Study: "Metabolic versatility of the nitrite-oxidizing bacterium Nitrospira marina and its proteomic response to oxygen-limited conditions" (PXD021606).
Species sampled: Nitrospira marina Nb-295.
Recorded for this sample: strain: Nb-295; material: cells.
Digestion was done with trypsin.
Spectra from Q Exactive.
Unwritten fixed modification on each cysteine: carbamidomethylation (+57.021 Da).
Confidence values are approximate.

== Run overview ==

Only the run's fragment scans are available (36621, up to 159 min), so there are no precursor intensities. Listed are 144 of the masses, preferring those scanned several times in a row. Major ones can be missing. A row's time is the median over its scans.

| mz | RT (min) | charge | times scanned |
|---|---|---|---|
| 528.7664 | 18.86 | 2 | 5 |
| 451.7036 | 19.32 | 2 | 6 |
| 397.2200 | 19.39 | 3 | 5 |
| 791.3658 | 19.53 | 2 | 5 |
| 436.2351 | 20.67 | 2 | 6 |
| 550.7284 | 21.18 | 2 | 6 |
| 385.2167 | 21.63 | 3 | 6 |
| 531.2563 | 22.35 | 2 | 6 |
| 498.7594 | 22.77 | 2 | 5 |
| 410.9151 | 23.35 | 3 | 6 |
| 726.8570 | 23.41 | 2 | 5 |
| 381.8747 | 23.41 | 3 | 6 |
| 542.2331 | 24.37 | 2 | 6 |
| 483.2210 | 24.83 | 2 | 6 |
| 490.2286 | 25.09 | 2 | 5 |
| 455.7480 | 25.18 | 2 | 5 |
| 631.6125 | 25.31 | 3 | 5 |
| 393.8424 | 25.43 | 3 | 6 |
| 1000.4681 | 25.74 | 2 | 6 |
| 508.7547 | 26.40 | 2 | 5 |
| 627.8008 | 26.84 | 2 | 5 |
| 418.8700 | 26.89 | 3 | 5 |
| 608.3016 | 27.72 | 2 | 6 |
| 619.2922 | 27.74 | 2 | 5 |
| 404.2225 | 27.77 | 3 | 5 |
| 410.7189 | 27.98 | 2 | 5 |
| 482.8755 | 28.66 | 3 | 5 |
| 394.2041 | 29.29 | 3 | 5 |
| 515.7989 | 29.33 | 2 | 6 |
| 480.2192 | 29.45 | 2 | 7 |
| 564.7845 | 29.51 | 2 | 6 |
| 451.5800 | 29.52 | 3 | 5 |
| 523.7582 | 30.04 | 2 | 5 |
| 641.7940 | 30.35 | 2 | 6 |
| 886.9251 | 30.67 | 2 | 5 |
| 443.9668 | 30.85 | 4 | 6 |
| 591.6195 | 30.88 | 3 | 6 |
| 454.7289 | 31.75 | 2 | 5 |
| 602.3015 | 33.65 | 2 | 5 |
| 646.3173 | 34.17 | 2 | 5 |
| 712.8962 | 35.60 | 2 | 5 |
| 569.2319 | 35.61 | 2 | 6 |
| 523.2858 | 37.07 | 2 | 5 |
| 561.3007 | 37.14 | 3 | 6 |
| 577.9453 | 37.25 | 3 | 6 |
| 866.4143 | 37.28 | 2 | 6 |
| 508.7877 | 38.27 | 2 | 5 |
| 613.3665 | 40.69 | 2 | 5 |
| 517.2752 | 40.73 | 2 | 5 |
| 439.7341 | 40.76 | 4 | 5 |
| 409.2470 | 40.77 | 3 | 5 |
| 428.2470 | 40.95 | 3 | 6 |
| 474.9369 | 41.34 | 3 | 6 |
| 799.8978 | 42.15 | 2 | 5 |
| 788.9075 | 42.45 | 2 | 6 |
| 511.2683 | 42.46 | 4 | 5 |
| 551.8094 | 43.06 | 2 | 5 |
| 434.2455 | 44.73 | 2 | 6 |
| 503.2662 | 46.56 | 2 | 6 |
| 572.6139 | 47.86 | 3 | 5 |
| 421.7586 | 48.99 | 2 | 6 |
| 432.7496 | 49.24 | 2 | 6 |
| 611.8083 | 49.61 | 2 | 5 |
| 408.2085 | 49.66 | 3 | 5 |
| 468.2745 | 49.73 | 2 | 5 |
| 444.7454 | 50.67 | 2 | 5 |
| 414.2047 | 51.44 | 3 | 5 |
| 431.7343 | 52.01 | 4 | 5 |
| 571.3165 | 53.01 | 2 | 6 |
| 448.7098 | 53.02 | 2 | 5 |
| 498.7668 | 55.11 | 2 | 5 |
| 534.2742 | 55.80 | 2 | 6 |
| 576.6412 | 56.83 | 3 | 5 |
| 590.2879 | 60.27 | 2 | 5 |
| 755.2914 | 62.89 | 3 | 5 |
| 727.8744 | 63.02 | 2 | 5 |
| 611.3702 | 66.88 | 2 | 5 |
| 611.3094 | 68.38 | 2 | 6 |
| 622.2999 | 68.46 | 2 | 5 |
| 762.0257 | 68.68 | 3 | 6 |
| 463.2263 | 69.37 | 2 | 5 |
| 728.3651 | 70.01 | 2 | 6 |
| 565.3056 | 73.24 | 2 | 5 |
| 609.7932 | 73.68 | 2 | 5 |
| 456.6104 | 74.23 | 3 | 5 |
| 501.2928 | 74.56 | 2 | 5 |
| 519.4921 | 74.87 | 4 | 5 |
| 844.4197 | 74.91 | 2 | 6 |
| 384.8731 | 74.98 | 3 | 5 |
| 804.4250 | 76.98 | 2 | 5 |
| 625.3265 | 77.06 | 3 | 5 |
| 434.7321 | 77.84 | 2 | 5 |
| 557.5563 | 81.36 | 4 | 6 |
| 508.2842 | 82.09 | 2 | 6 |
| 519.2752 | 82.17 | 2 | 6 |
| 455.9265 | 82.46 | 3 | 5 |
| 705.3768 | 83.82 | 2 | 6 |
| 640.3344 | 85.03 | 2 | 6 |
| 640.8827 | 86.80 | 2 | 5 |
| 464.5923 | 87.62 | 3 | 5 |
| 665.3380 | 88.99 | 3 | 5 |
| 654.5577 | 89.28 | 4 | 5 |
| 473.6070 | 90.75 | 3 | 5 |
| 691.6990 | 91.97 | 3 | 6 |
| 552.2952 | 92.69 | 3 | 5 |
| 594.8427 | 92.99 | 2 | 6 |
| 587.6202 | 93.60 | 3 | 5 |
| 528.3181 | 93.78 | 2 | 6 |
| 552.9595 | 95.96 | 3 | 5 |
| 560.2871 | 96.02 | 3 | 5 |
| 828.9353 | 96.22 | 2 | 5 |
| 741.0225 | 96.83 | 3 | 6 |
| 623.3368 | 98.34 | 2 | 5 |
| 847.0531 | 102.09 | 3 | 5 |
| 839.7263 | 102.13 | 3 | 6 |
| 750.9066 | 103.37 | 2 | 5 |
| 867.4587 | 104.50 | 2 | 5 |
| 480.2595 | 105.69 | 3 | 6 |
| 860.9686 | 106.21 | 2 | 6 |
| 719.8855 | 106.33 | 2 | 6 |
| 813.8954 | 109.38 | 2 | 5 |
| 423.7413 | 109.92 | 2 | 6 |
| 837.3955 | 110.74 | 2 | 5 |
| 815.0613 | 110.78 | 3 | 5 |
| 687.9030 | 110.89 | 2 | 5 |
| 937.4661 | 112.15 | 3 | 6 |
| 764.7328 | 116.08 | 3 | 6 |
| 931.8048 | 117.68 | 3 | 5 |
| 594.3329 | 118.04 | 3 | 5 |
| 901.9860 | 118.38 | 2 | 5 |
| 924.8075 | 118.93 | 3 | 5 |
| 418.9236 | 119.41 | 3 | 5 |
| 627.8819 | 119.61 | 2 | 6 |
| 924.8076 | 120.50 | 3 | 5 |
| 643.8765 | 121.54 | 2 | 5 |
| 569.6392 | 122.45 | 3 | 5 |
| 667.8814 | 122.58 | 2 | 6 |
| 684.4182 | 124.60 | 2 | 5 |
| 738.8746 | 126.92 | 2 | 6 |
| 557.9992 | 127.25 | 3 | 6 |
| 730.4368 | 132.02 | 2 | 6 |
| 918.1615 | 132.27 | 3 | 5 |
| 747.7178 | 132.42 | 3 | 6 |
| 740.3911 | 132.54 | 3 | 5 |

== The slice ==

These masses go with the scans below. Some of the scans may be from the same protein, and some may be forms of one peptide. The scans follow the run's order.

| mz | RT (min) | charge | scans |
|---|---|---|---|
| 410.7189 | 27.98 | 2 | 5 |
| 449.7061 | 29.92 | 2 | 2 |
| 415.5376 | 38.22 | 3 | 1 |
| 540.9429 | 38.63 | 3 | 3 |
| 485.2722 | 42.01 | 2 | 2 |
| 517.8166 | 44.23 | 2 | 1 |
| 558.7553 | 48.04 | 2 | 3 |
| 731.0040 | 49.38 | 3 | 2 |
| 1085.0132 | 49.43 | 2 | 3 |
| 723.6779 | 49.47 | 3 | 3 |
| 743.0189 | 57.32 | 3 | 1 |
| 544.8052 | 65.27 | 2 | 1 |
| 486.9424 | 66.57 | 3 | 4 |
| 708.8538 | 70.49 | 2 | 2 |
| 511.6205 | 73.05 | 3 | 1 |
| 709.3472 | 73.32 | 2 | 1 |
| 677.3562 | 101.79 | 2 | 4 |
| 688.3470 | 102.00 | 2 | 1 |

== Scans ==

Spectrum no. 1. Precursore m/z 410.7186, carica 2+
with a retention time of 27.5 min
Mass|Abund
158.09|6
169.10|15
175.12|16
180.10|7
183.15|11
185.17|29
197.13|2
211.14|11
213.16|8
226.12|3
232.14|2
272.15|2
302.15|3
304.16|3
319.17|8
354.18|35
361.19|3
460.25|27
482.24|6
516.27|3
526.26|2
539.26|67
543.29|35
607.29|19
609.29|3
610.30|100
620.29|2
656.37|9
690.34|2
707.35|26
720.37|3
Potential peptides:
* LPAGYSGR - 0.99
Protein: a variant or close relative of Plastocyanin-like domain-containing protein (NITMOv2_4529, A0A0K2GIY6, Nitrospira moscoviensis)
Peak labels: 175.12 = y1; 232.14 = y2; 319.17 = y3; 482.24 = y4; 539.26 = y5; 610.30 = y6; 707.35 = y7; 354.18 = y7^2; 211.14 = b2; 158.09 = y1-17; 302.15 = y3-17; 183.15 = a2; 169.10 = internal-PA; 226.12 = internal-PAG

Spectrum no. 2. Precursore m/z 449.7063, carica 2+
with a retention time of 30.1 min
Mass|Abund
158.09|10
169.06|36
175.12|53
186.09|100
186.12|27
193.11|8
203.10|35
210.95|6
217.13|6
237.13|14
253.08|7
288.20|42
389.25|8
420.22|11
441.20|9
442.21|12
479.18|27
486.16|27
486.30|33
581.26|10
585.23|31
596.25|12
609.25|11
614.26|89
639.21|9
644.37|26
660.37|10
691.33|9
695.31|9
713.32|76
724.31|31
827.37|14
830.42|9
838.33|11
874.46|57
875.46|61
Potential peptides:
* ANVGDCIK and a sodium ion in place of a proton (+21.982 Da), position not fixed by the fragments - 0.60
* ANVGDCLK + a sodium ion in place of a proton (+21.982 Da) (site open) - 0.30
I/L variants: identical fragment masses.
Protein: Plastocyanin-like domain-containing protein (NITMOv2_4529, A0A0K2GIY6, Nitrospira moscoviensis)
Peak labels, taking the likeliest candidate: 420.22 = y3; 614.26 = y5; 713.32 = y6; 827.37 = y7; 186.09 = b2; 479.18 = b5; 639.21 = b6; 596.25 = y5-18; 695.31 = y6-18; 169.06 = b2-17; 158.09 = a2; 441.20 = parent-17^2

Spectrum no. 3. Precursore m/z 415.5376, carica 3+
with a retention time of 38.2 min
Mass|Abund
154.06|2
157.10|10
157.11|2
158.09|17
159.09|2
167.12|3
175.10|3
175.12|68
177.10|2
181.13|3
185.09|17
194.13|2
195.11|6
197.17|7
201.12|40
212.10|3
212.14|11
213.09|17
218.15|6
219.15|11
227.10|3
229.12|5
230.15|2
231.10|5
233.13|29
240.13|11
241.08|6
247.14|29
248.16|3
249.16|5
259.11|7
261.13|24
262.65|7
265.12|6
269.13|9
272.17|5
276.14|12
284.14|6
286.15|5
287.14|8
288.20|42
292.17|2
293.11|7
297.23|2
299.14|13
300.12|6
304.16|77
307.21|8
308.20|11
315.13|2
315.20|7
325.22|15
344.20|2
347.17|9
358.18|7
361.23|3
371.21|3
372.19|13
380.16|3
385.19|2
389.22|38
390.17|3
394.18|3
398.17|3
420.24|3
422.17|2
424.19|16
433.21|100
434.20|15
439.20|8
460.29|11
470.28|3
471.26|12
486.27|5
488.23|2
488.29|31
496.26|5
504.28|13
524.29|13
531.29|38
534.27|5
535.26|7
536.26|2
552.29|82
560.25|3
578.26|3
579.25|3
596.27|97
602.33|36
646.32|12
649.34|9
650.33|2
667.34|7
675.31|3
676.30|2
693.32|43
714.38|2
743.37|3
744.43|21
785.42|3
Potential peptides:
* KM(+15.99)LYPYEER - 0.99
Protein: Putative Nitrite oxidoreductase, beta subunit (NITMOv2_4027, A0A0K2GHK9, Nitrospira moscoviensis)
Peak labels: 175.12 = y1; 304.16 = y2; 433.21 = y3; 596.27 = y4; 693.32 = y5; 347.17 = y5^2; 276.14 = b2; 389.22 = b3; 195.11 = b3^2; 552.29 = b4; 649.34 = b5; 157.11 = y1-18; 158.09 = y1-17; 286.15 = y2-18; 287.14 = y2-17; 578.26 = y4-18; 579.25 = y4-17; 675.31 = y5-18; 676.30 = y5-17; 212.14 = b2-64; 259.11 = b2-17; 325.22 = b3-64; 371.21 = b3-18; 372.19 = b3-17; 488.29 = b4-64; 534.27 = b4-18; 535.26 = b4-17; 361.23 = a3; 524.29 = a4; 261.13 = internal-M(+15.99)L; 265.12 = internal-YE-28; 293.11 = internal-YE; 390.17 = internal-PYE; 424.19 = internal-M(+15.99)LY

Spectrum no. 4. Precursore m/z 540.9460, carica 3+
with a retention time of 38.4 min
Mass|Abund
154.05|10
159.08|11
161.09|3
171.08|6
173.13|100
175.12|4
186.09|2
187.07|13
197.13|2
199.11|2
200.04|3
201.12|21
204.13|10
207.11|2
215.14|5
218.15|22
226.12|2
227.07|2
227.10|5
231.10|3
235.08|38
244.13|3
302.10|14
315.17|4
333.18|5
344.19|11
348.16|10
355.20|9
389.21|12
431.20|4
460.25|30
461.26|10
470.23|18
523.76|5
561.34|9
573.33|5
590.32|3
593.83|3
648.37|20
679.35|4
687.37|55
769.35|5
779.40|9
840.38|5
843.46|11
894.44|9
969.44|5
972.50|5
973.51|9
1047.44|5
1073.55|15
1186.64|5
Potential peptides:
* VVSM(+15.99)ITEGVPEKDAK as its M+2 isotope - 0.90
Protein: a variant or close relative of ATP citrate lyase, alpha subunit (aclA, A0A0K2G940, Nitrospira moscoviensis)
Peak labels: 218.15 = y2; 333.18 = y3; 461.26 = y4; 590.32 = y5; 687.37 = y6; 344.19 = y6^2; 843.46 = y8; 972.50 = y9; 1073.55 = y10; 1186.64 = y11; 593.83 = y11^2; 201.12 = y2-17; 315.17 = y3-18; 348.16 = internal-SM(+15.99)I; 355.20 = internal-PEK; 470.23 = internal-PEKD

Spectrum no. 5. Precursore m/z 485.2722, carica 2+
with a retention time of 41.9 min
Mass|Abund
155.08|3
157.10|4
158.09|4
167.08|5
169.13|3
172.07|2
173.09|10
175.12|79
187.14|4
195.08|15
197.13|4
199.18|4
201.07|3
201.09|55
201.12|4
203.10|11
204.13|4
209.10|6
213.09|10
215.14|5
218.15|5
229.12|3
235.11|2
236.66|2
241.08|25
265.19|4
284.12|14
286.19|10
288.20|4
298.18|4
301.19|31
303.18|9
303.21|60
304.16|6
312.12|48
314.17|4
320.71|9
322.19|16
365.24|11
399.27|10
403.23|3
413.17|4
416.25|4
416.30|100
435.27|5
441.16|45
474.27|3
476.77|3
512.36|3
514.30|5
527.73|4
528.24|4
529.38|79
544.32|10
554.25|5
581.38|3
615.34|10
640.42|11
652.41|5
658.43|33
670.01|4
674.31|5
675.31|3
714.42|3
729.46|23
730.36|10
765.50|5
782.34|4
Potential peptides:
* (-17.03)-QEAEIIKR - 0.99
Protein: ATP citrate lyase, alpha subunit (aclA, A0A0K2G940, Nitrospira moscoviensis)
Peak labels: 175.12 = y1; 303.21 = y2; 416.30 = y3; 529.38 = y4; 265.19 = y4^2; 658.43 = y5; 729.46 = y6; 365.24 = y6^2; 241.08 = b2; 312.12 = b3; 441.16 = b4; 554.25 = b5; 158.09 = y1-17; 286.19 = y2-17; 399.27 = y3-17; 512.36 = y4-17; 640.42 = y5-18; 320.71 = y5-18^2; 213.09 = a2; 284.12 = a3; 413.17 = a4; 173.09 = internal-EA-28; 201.09 = internal-EA; 314.17 = internal-AEI

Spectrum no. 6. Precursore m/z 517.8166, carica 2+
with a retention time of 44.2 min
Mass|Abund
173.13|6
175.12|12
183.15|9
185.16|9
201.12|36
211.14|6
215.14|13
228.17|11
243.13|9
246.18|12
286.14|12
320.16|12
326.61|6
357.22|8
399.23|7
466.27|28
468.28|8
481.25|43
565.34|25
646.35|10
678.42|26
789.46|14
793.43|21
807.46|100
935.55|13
Potential peptides:
* VKELVGYVK - 0.99
Protein: ATP citrate lyase, alpha subunit (aclA, A0A0K2G940, Nitrospira moscoviensis)
Peak labels: 246.18 = y2; 466.27 = y4; 565.34 = y5; 678.42 = y6; 807.46 = y7; 935.55 = y8; 468.28 = y8^2; 228.17 = b2; 357.22 = b3; 789.46 = b7; 211.14 = b2-17; 215.14 = internal-EL-28; 243.13 = internal-EL; 320.16 = internal-VGY; 399.23 = internal-ELVG

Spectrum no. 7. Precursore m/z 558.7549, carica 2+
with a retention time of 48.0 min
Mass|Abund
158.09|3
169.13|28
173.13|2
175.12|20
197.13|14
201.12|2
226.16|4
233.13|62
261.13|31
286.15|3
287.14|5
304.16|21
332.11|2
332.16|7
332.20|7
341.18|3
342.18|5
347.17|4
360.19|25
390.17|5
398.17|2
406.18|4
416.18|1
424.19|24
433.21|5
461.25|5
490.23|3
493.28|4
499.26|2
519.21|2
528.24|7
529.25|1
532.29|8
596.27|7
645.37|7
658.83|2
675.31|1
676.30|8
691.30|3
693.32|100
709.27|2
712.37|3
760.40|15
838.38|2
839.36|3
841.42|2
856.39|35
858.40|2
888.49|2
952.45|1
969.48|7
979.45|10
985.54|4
Against scan 3, this peptide measures about 128.10 Da lighter. The peaks in common include that scan's y1, y2, y3, y4, y5 and y5^2. Shifted by that mass: that scan's b3 to 261.13 (b2 here), b4 to 424.19 (b3 here).
Potential peptides:
* M(+15.99)LYPYEER - 0.99
Protein: Putative Nitrite oxidoreductase, beta subunit (NITMOv2_4027, A0A0K2GHK9, Nitrospira moscoviensis)
Peak labels: 175.12 = y1; 304.16 = y2; 433.21 = y3; 596.27 = y4; 693.32 = y5; 347.17 = y5^2; 856.39 = y6; 969.48 = y7; 261.13 = b2; 424.19 = b3; 158.09 = y1-17; 286.15 = y2-18; 287.14 = y2-17; 416.18 = y3-17; 675.31 = y5-18; 676.30 = y5-17; 838.38 = y6-18; 839.36 = y6-17; 952.45 = y7-17; 197.13 = b2-64; 360.19 = b3-64; 406.18 = b3-18; 233.13 = a2; 390.17 = internal-PYE; 519.21 = internal-PYEE

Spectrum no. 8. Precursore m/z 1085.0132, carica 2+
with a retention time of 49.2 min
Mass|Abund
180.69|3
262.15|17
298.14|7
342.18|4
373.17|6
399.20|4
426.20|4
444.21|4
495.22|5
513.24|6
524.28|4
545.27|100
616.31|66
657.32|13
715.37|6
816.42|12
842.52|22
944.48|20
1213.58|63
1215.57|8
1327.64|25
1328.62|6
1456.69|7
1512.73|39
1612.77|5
Potential peptides:
* DSLGANVGNNPGEQTVAPGESR - 0.90
Protein: a variant or close relative of Plastocyanin-like domain-containing protein (NITMOv2_4529, A0A0K2GIY6, Nitrospira moscoviensis)
Peak labels: 262.15 = y2; 545.27 = y5; 616.31 = y6; 715.37 = y7; 816.42 = y8; 944.48 = y9; 1512.73 = y15; 373.17 = b4; 444.21 = b5; 657.32 = b7; 298.14 = b3-18; 426.20 = b5-18; 342.18 = internal-GANV

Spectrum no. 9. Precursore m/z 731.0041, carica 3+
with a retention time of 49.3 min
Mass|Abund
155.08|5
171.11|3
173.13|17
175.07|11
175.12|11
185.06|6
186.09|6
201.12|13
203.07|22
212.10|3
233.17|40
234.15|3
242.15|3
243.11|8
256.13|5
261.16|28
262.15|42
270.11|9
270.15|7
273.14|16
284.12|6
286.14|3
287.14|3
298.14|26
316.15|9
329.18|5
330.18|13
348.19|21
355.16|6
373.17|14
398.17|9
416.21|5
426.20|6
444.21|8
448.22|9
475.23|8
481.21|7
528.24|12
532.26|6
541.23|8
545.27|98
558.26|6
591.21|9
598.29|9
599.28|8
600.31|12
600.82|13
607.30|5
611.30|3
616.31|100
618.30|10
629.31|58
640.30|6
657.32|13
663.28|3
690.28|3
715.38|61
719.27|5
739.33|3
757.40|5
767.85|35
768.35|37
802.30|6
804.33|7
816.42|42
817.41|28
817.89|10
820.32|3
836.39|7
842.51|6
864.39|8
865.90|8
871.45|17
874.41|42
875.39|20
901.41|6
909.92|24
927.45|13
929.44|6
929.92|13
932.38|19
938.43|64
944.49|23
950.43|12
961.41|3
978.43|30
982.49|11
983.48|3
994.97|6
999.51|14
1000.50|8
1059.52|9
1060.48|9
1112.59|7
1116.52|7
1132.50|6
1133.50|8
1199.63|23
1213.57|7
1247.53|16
Compared with scan 8, the neutral mass is about 21.98 Da heavier. The peaks in common include that scan's b5, b7, y2, y5, y6, y7, y8 and y9.
Potential peptides:
* DSLGANVGNNPGEQTVAPGESR, carrying a sodium ion in place of a proton (+21.982 Da) at an undetermined site - 0.90
Protein: a variant or close relative of Plastocyanin-like domain-containing protein (NITMOv2_4529, A0A0K2GIY6, Nitrospira moscoviensis)
Peak labels: 175.12 = y1; 262.15 = y2; 448.22 = y4; 545.27 = y5; 273.14 = y5^2; 616.31 = y6; 715.38 = y7; 816.42 = y8; 944.49 = y9; 739.33 = y14^2; 767.85 = y15^2; 874.41 = y17^2; 909.92 = y18^2; 938.43 = y19^2; 994.97 = y20^2; 203.07 = b2; 316.15 = b3; 373.17 = b4; 444.21 = b5; 558.26 = b6; 657.32 = b7; 1247.53 = b13; 528.24 = y5-17; 598.29 = y6-18; 599.28 = y6-17; 927.45 = y9-17; 865.90 = y17-17^2; 901.41 = y18-17^2; 929.44 = y19-18^2; 929.92 = y19-17^2; 185.06 = b2-18; 298.14 = b3-18; 355.16 = b4-18; 426.20 = b5-18; 541.23 = b6-17; 640.30 = b7-17; 175.07 = a2; 416.21 = a5; 155.08 = internal-PG; 171.11 = internal-LG; 173.13 = internal-SL-28; 186.09 = internal-AN; 201.12 = internal-SL; 212.10 = internal-NP; 242.15 = internal-LGA; 243.11 = internal-GAN; 284.12 = internal-PGE; 329.18 = internal-QTV; 768.35 = y15^2 isotope

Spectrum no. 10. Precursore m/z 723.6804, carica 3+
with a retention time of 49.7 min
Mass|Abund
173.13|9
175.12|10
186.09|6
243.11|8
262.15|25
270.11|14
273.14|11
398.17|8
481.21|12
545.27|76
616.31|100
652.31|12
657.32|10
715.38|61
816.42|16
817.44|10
The same neutral mass as scan 8, at another charge. The peaks in common include scan 8's b7, y2, y5, y6, y7 and y8.
Potential peptides:
* DSLGANVGNNPGEQTVAPGESR - 0.90
Protein: a variant or close relative of Plastocyanin-like domain-containing protein (NITMOv2_4529, A0A0K2GIY6, Nitrospira moscoviensis)
Peak labels: 175.12 = y1; 262.15 = y2; 545.27 = y5; 273.14 = y5^2; 616.31 = y6; 715.38 = y7; 816.42 = y8; 657.32 = b7; 186.09 = internal-AN; 243.11 = internal-GAN; 398.17 = internal-NPGE

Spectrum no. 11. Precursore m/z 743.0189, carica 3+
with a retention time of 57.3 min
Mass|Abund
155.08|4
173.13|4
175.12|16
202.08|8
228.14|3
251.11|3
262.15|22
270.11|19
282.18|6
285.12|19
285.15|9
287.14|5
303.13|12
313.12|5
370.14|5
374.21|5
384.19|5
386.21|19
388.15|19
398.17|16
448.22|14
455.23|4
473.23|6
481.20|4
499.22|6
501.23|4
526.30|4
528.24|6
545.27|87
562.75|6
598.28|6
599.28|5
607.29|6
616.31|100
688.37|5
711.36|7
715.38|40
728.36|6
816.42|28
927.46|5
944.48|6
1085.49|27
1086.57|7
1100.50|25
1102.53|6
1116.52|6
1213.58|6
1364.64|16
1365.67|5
Potential peptides:
* DSQGANVGRNPGDQTIAPGESR as its M+1 isotope - 0.35
* DSQGANVGRN(+0.98)PGDQTIAPGESR - 0.25
* DSQGAN(+0.98)VGRNPGDQTIAPGESR - 0.20
* DSQGANVGRNPGDQ(+0.98)TIAPGESR - 0.05
The extra dalton could be deamidation or an isotope peak.
Protein: a variant or close relative of Plastocyanin-like domain-containing protein (NITMOv2_4529, A0A0K2GIY6, Nitrospira moscoviensis)
Peak labels, taking the likeliest candidate: 175.12 = y1; 262.15 = y2; 448.22 = y4; 545.27 = y5; 616.31 = y6; 388.15 = b4; 528.24 = y5-17; 599.28 = y6-17; 313.12 = b3-18; 370.14 = b4-18; 303.13 = a3; 155.08 = internal-PG; 270.11 = internal-PGD; 282.18 = internal-IAP; 285.15 = internal-ANV; 398.17 = internal-PGDQ; 499.22 = internal-PGDQT

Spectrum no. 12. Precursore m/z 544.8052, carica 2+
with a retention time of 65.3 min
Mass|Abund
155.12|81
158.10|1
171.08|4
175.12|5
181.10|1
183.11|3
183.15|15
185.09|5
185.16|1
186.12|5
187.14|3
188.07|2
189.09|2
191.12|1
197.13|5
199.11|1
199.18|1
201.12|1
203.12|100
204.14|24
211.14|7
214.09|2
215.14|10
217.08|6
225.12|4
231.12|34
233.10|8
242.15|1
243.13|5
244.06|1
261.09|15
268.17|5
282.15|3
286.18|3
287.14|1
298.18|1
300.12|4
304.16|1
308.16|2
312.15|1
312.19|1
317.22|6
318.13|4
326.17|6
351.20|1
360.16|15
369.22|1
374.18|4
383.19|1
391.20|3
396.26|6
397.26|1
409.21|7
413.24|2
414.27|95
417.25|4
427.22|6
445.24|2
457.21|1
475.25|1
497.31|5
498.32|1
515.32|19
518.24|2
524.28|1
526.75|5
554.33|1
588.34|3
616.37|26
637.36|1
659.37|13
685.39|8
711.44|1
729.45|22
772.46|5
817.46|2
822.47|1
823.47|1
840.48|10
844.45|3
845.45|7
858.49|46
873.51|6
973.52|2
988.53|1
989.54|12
Potential peptides: unidentified

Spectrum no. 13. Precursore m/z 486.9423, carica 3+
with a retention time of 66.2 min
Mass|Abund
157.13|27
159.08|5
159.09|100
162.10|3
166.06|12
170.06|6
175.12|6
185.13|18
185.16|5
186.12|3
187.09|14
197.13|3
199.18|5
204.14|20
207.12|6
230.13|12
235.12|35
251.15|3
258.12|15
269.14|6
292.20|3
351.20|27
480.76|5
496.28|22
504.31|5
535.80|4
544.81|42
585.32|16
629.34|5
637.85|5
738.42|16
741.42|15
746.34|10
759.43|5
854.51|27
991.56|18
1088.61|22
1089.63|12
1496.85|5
Potential peptides:
* IAWPHLKPHFGR - 0.99
Protein: Plastocyanin-like domain-containing protein (NITMOv2_4529, A0A0K2GIY6, Nitrospira moscoviensis)
Peak labels: 175.12 = y1; 741.42 = y6; 854.51 = y7; 991.56 = y8; 496.28 = y8^2; 1088.61 = y9; 544.81 = y9^2; 637.85 = y10^2; 185.13 = b2; 629.34 = y10-17^2; 157.13 = a2; 207.12 = internal-PH-28; 230.13 = internal-AW-28; 235.12 = internal-PH; 251.15 = internal-HL; 258.12 = internal-AW; 159.09 = imm. W

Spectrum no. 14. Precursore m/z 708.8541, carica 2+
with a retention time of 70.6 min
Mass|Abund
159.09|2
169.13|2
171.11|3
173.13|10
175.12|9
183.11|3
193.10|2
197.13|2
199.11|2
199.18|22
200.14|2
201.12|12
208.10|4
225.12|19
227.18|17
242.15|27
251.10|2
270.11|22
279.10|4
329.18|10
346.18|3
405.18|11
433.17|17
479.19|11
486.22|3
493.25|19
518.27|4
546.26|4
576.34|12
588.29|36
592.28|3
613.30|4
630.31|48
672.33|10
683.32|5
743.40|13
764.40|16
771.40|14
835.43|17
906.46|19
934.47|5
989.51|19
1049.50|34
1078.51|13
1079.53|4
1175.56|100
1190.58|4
Potential peptides:
* LQPGDYIHFNGR - 0.99
Protein: Plastocyanin-like domain-containing protein (NITMOv2_4529, A0A0K2GIY6, Nitrospira moscoviensis)
Peak labels: 175.12 = y1; 346.18 = y3; 493.25 = y4; 630.31 = y5; 743.40 = y6; 906.46 = y7; 1078.51 = y9; 1175.56 = y10; 588.29 = y10^2; 242.15 = b2; 225.12 = b2-17; 251.10 = internal-DY-28; 270.11 = internal-PGD; 279.10 = internal-DY; 433.17 = internal-PGDY; 546.26 = internal-PGDYI; 683.32 = internal-PGDYIH

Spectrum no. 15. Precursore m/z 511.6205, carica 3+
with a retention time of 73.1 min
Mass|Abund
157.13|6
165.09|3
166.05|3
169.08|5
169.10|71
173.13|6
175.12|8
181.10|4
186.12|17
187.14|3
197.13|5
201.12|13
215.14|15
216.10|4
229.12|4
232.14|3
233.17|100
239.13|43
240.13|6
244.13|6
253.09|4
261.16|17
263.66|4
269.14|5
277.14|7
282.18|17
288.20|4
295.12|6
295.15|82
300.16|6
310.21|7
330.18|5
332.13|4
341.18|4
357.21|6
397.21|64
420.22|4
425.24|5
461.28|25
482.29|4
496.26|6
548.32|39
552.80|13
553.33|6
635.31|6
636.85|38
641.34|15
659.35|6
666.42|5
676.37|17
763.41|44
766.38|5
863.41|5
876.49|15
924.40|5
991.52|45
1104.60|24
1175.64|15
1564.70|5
Potential peptides:
* IFPAIDISQSGTRK - 0.50
* LFPAIDISQSGTRK - 0.50
I/L variants: identical fragment masses.
Protein: Transcription termination factor Rho (rho, A0A0K2G8R5, Nitrospira moscoviensis)
Peak labels, taking the likeliest candidate: 461.28 = y4; 548.32 = y5; 676.37 = y6; 763.41 = y7; 876.49 = y8; 991.52 = y9; 496.26 = y9^2; 1104.60 = y10; 552.80 = y10^2; 1175.64 = y11; 636.85 = y12^2; 261.16 = b2; 659.35 = y6-17; 330.18 = y6-17^2; 233.17 = a2; 169.10 = internal-PA; 173.13 = internal-IS-28; 201.12 = internal-IS; 216.10 = internal-SQ; 229.12 = internal-ID; 282.18 = internal-PAI; 300.16 = internal-AID; 397.21 = internal-PAID

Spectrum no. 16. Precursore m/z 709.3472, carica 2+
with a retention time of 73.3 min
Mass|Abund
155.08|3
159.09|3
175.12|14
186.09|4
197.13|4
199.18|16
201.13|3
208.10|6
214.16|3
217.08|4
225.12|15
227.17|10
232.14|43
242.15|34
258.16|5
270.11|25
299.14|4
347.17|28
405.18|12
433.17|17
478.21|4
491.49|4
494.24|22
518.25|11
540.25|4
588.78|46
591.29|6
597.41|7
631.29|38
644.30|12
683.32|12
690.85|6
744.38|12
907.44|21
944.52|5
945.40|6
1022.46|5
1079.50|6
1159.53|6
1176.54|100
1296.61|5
Compared with scan 14, this peptide measures about 0.99 Da heavier. Shared peaks include that scan's b2 and y1. Shifted by that mass: scan 14's y3 to 347.17, y4 to 494.24, y5 to 631.29, y6 to 744.38, y7 to 907.44.
Potential peptides:
* LQPGDYIHFN(+0.98)GR - 0.99
Protein: Plastocyanin-like domain-containing protein (NITMOv2_4529, A0A0K2GIY6, Nitrospira moscoviensis)
Peak labels: 175.12 = y1; 232.14 = y2; 347.17 = y3; 494.24 = y4; 631.29 = y5; 744.38 = y6; 907.44 = y7; 1079.50 = y9; 540.25 = y9^2; 1176.54 = y10; 588.78 = y10^2; 242.15 = b2; 225.12 = b2-17; 214.16 = a2; 155.08 = internal-PG; 270.11 = internal-PGD; 433.17 = internal-PGDY; 683.32 = internal-PGDYIH

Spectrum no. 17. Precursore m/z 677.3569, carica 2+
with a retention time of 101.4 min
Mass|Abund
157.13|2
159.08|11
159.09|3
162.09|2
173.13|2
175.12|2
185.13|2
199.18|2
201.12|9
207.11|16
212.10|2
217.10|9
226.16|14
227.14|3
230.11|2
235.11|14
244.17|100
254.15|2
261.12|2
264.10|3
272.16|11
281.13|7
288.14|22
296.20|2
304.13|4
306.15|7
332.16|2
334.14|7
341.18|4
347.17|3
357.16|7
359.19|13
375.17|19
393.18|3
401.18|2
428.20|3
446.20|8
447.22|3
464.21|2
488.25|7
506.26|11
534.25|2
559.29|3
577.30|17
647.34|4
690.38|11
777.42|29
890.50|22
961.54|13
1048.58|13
Potential peptides:
* ASFSAISLAFDPK - 0.99
Protein: a variant or close relative of Plastocyanin-like domain-containing protein (NITMOv2_4529, A0A0K2GIY6, Nitrospira moscoviensis)
Peak labels: 244.17 = y2; 359.19 = y3; 506.26 = y4; 690.38 = y6; 890.50 = y8; 961.54 = y9; 1048.58 = y10; 159.08 = b2; 306.15 = b3; 393.18 = b4; 464.21 = b5; 577.30 = b6; 777.42 = b8; 226.16 = y2-18; 227.14 = y2-17; 341.18 = y3-18; 488.25 = y4-18; 288.14 = b3-18; 375.17 = b4-18; 446.20 = b5-18; 559.29 = b6-18; 157.13 = internal-AI-28; 173.13 = internal-IS-28; 185.13 = internal-AI; 201.12 = internal-IS; 207.11 = internal-SF-28; 217.10 = internal-SF-18; 235.11 = internal-SF; 254.15 = internal-SAI-18; 272.16 = internal-SAI; 334.14 = internal-AFD

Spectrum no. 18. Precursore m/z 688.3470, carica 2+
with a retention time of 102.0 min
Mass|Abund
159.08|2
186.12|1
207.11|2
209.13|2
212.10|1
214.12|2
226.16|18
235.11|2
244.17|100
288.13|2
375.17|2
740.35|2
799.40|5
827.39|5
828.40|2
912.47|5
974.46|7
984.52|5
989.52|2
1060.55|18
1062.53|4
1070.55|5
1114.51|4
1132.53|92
Potential peptides:
* ASFSAISLAFDPK + a sodium ion in place of a proton (+21.982 Da) (site open) - 0.40
Protein: a variant or close relative of Plastocyanin-like domain-containing protein (NITMOv2_4529, A0A0K2GIY6, Nitrospira moscoviensis), if the peptide is right
Peak labels: 244.17 = y2; 799.40 = y7; 912.47 = y8; 1070.55 = y10; 159.08 = b2; 1132.53 = b11; 226.16 = y2-18; 288.13 = b3-18; 375.17 = b4-18; 1114.51 = b11-18; 207.11 = internal-SF-28; 235.11 = internal-SF

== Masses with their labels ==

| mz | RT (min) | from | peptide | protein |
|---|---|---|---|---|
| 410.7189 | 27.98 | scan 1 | LPAGYSGR | a variant or close relative of Plastocyanin-like domain-containing protein (A0A0K2GIY6) |
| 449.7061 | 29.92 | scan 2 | ANVGDCIK, carrying a sodium ion in place of a proton (+21.982 Da) at an undetermined site (I or L uncertain) | Plastocyanin-like domain-containing protein (A0A0K2GIY6) |
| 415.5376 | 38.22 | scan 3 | KM(+15.99)LYPYEER | Putative Nitrite oxidoreductase, beta subunit (A0A0K2GHK9) |
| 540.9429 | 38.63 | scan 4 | VVSM(+15.99)ITEGVPEKDAK as its M+2 isotope | a variant or close relative of aclA |
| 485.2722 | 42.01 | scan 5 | (-17.03)-QEAEIIKR | aclA |
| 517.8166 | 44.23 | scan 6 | VKELVGYVK | aclA |
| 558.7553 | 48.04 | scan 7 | M(+15.99)LYPYEER | Putative Nitrite oxidoreductase, beta subunit (A0A0K2GHK9) |
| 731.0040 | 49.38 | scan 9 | DSLGANVGNNPGEQTVAPGESR + a sodium ion in place of a proton (+21.982 Da) (site open) | a variant or close relative of Plastocyanin-like domain-containing protein (A0A0K2GIY6) |
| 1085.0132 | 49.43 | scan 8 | DSLGANVGNNPGEQTVAPGESR | a variant or close relative of Plastocyanin-like domain-containing protein (A0A0K2GIY6) |
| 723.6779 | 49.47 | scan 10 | DSLGANVGNNPGEQTVAPGESR | a variant or close relative of Plastocyanin-like domain-containing protein (A0A0K2GIY6) |
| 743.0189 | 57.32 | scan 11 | DSQGANVGRNPGDQTIAPGESR as its M+1 isotope (uncertain) | a variant or close relative of Plastocyanin-like domain-containing protein (A0A0K2GIY6) |
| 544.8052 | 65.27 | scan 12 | no label | - |
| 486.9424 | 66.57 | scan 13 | IAWPHLKPHFGR | Plastocyanin-like domain-containing protein (A0A0K2GIY6) |
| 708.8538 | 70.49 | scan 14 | LQPGDYIHFNGR | Plastocyanin-like domain-containing protein (A0A0K2GIY6) |
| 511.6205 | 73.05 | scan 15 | IFPAIDISQSGTRK (I or L uncertain) | rho |
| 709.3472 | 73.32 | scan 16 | LQPGDYIHFN(+0.98)GR | Plastocyanin-like domain-containing protein (A0A0K2GIY6) |
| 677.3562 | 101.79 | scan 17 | ASFSAISLAFDPK | a variant or close relative of Plastocyanin-like domain-containing protein (A0A0K2GIY6) |
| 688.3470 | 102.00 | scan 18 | ASFSAISLAFDPK with a sodium ion in place of a proton (+21.982 Da); the site is not settled (only a guess) | a variant or close relative of Plastocyanin-like domain-containing protein (A0A0K2GIY6), if the peptide is right |

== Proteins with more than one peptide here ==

- Scans 1, 2, 8, 9, 10, 11, 13, 14, 16 and 17: 7 peptides of Plastocyanin-like domain-containing protein (NITMOv2_4529, A0A0K2GIY6, Nitrospira moscoviensis) or of its close relatives. Scan 18 may belong here too.
- Scans 3 and 7: 2 peptides of Putative Nitrite oxidoreductase, beta subunit (NITMOv2_4027, A0A0K2GHK9, Nitrospira moscoviensis). These scans cover residues 12-20 of its 429 residues.
- Scans 4, 5 and 6: 3 peptides of ATP citrate lyase, alpha subunit (aclA, A0A0K2G940, Nitrospira moscoviensis) or of its close relatives.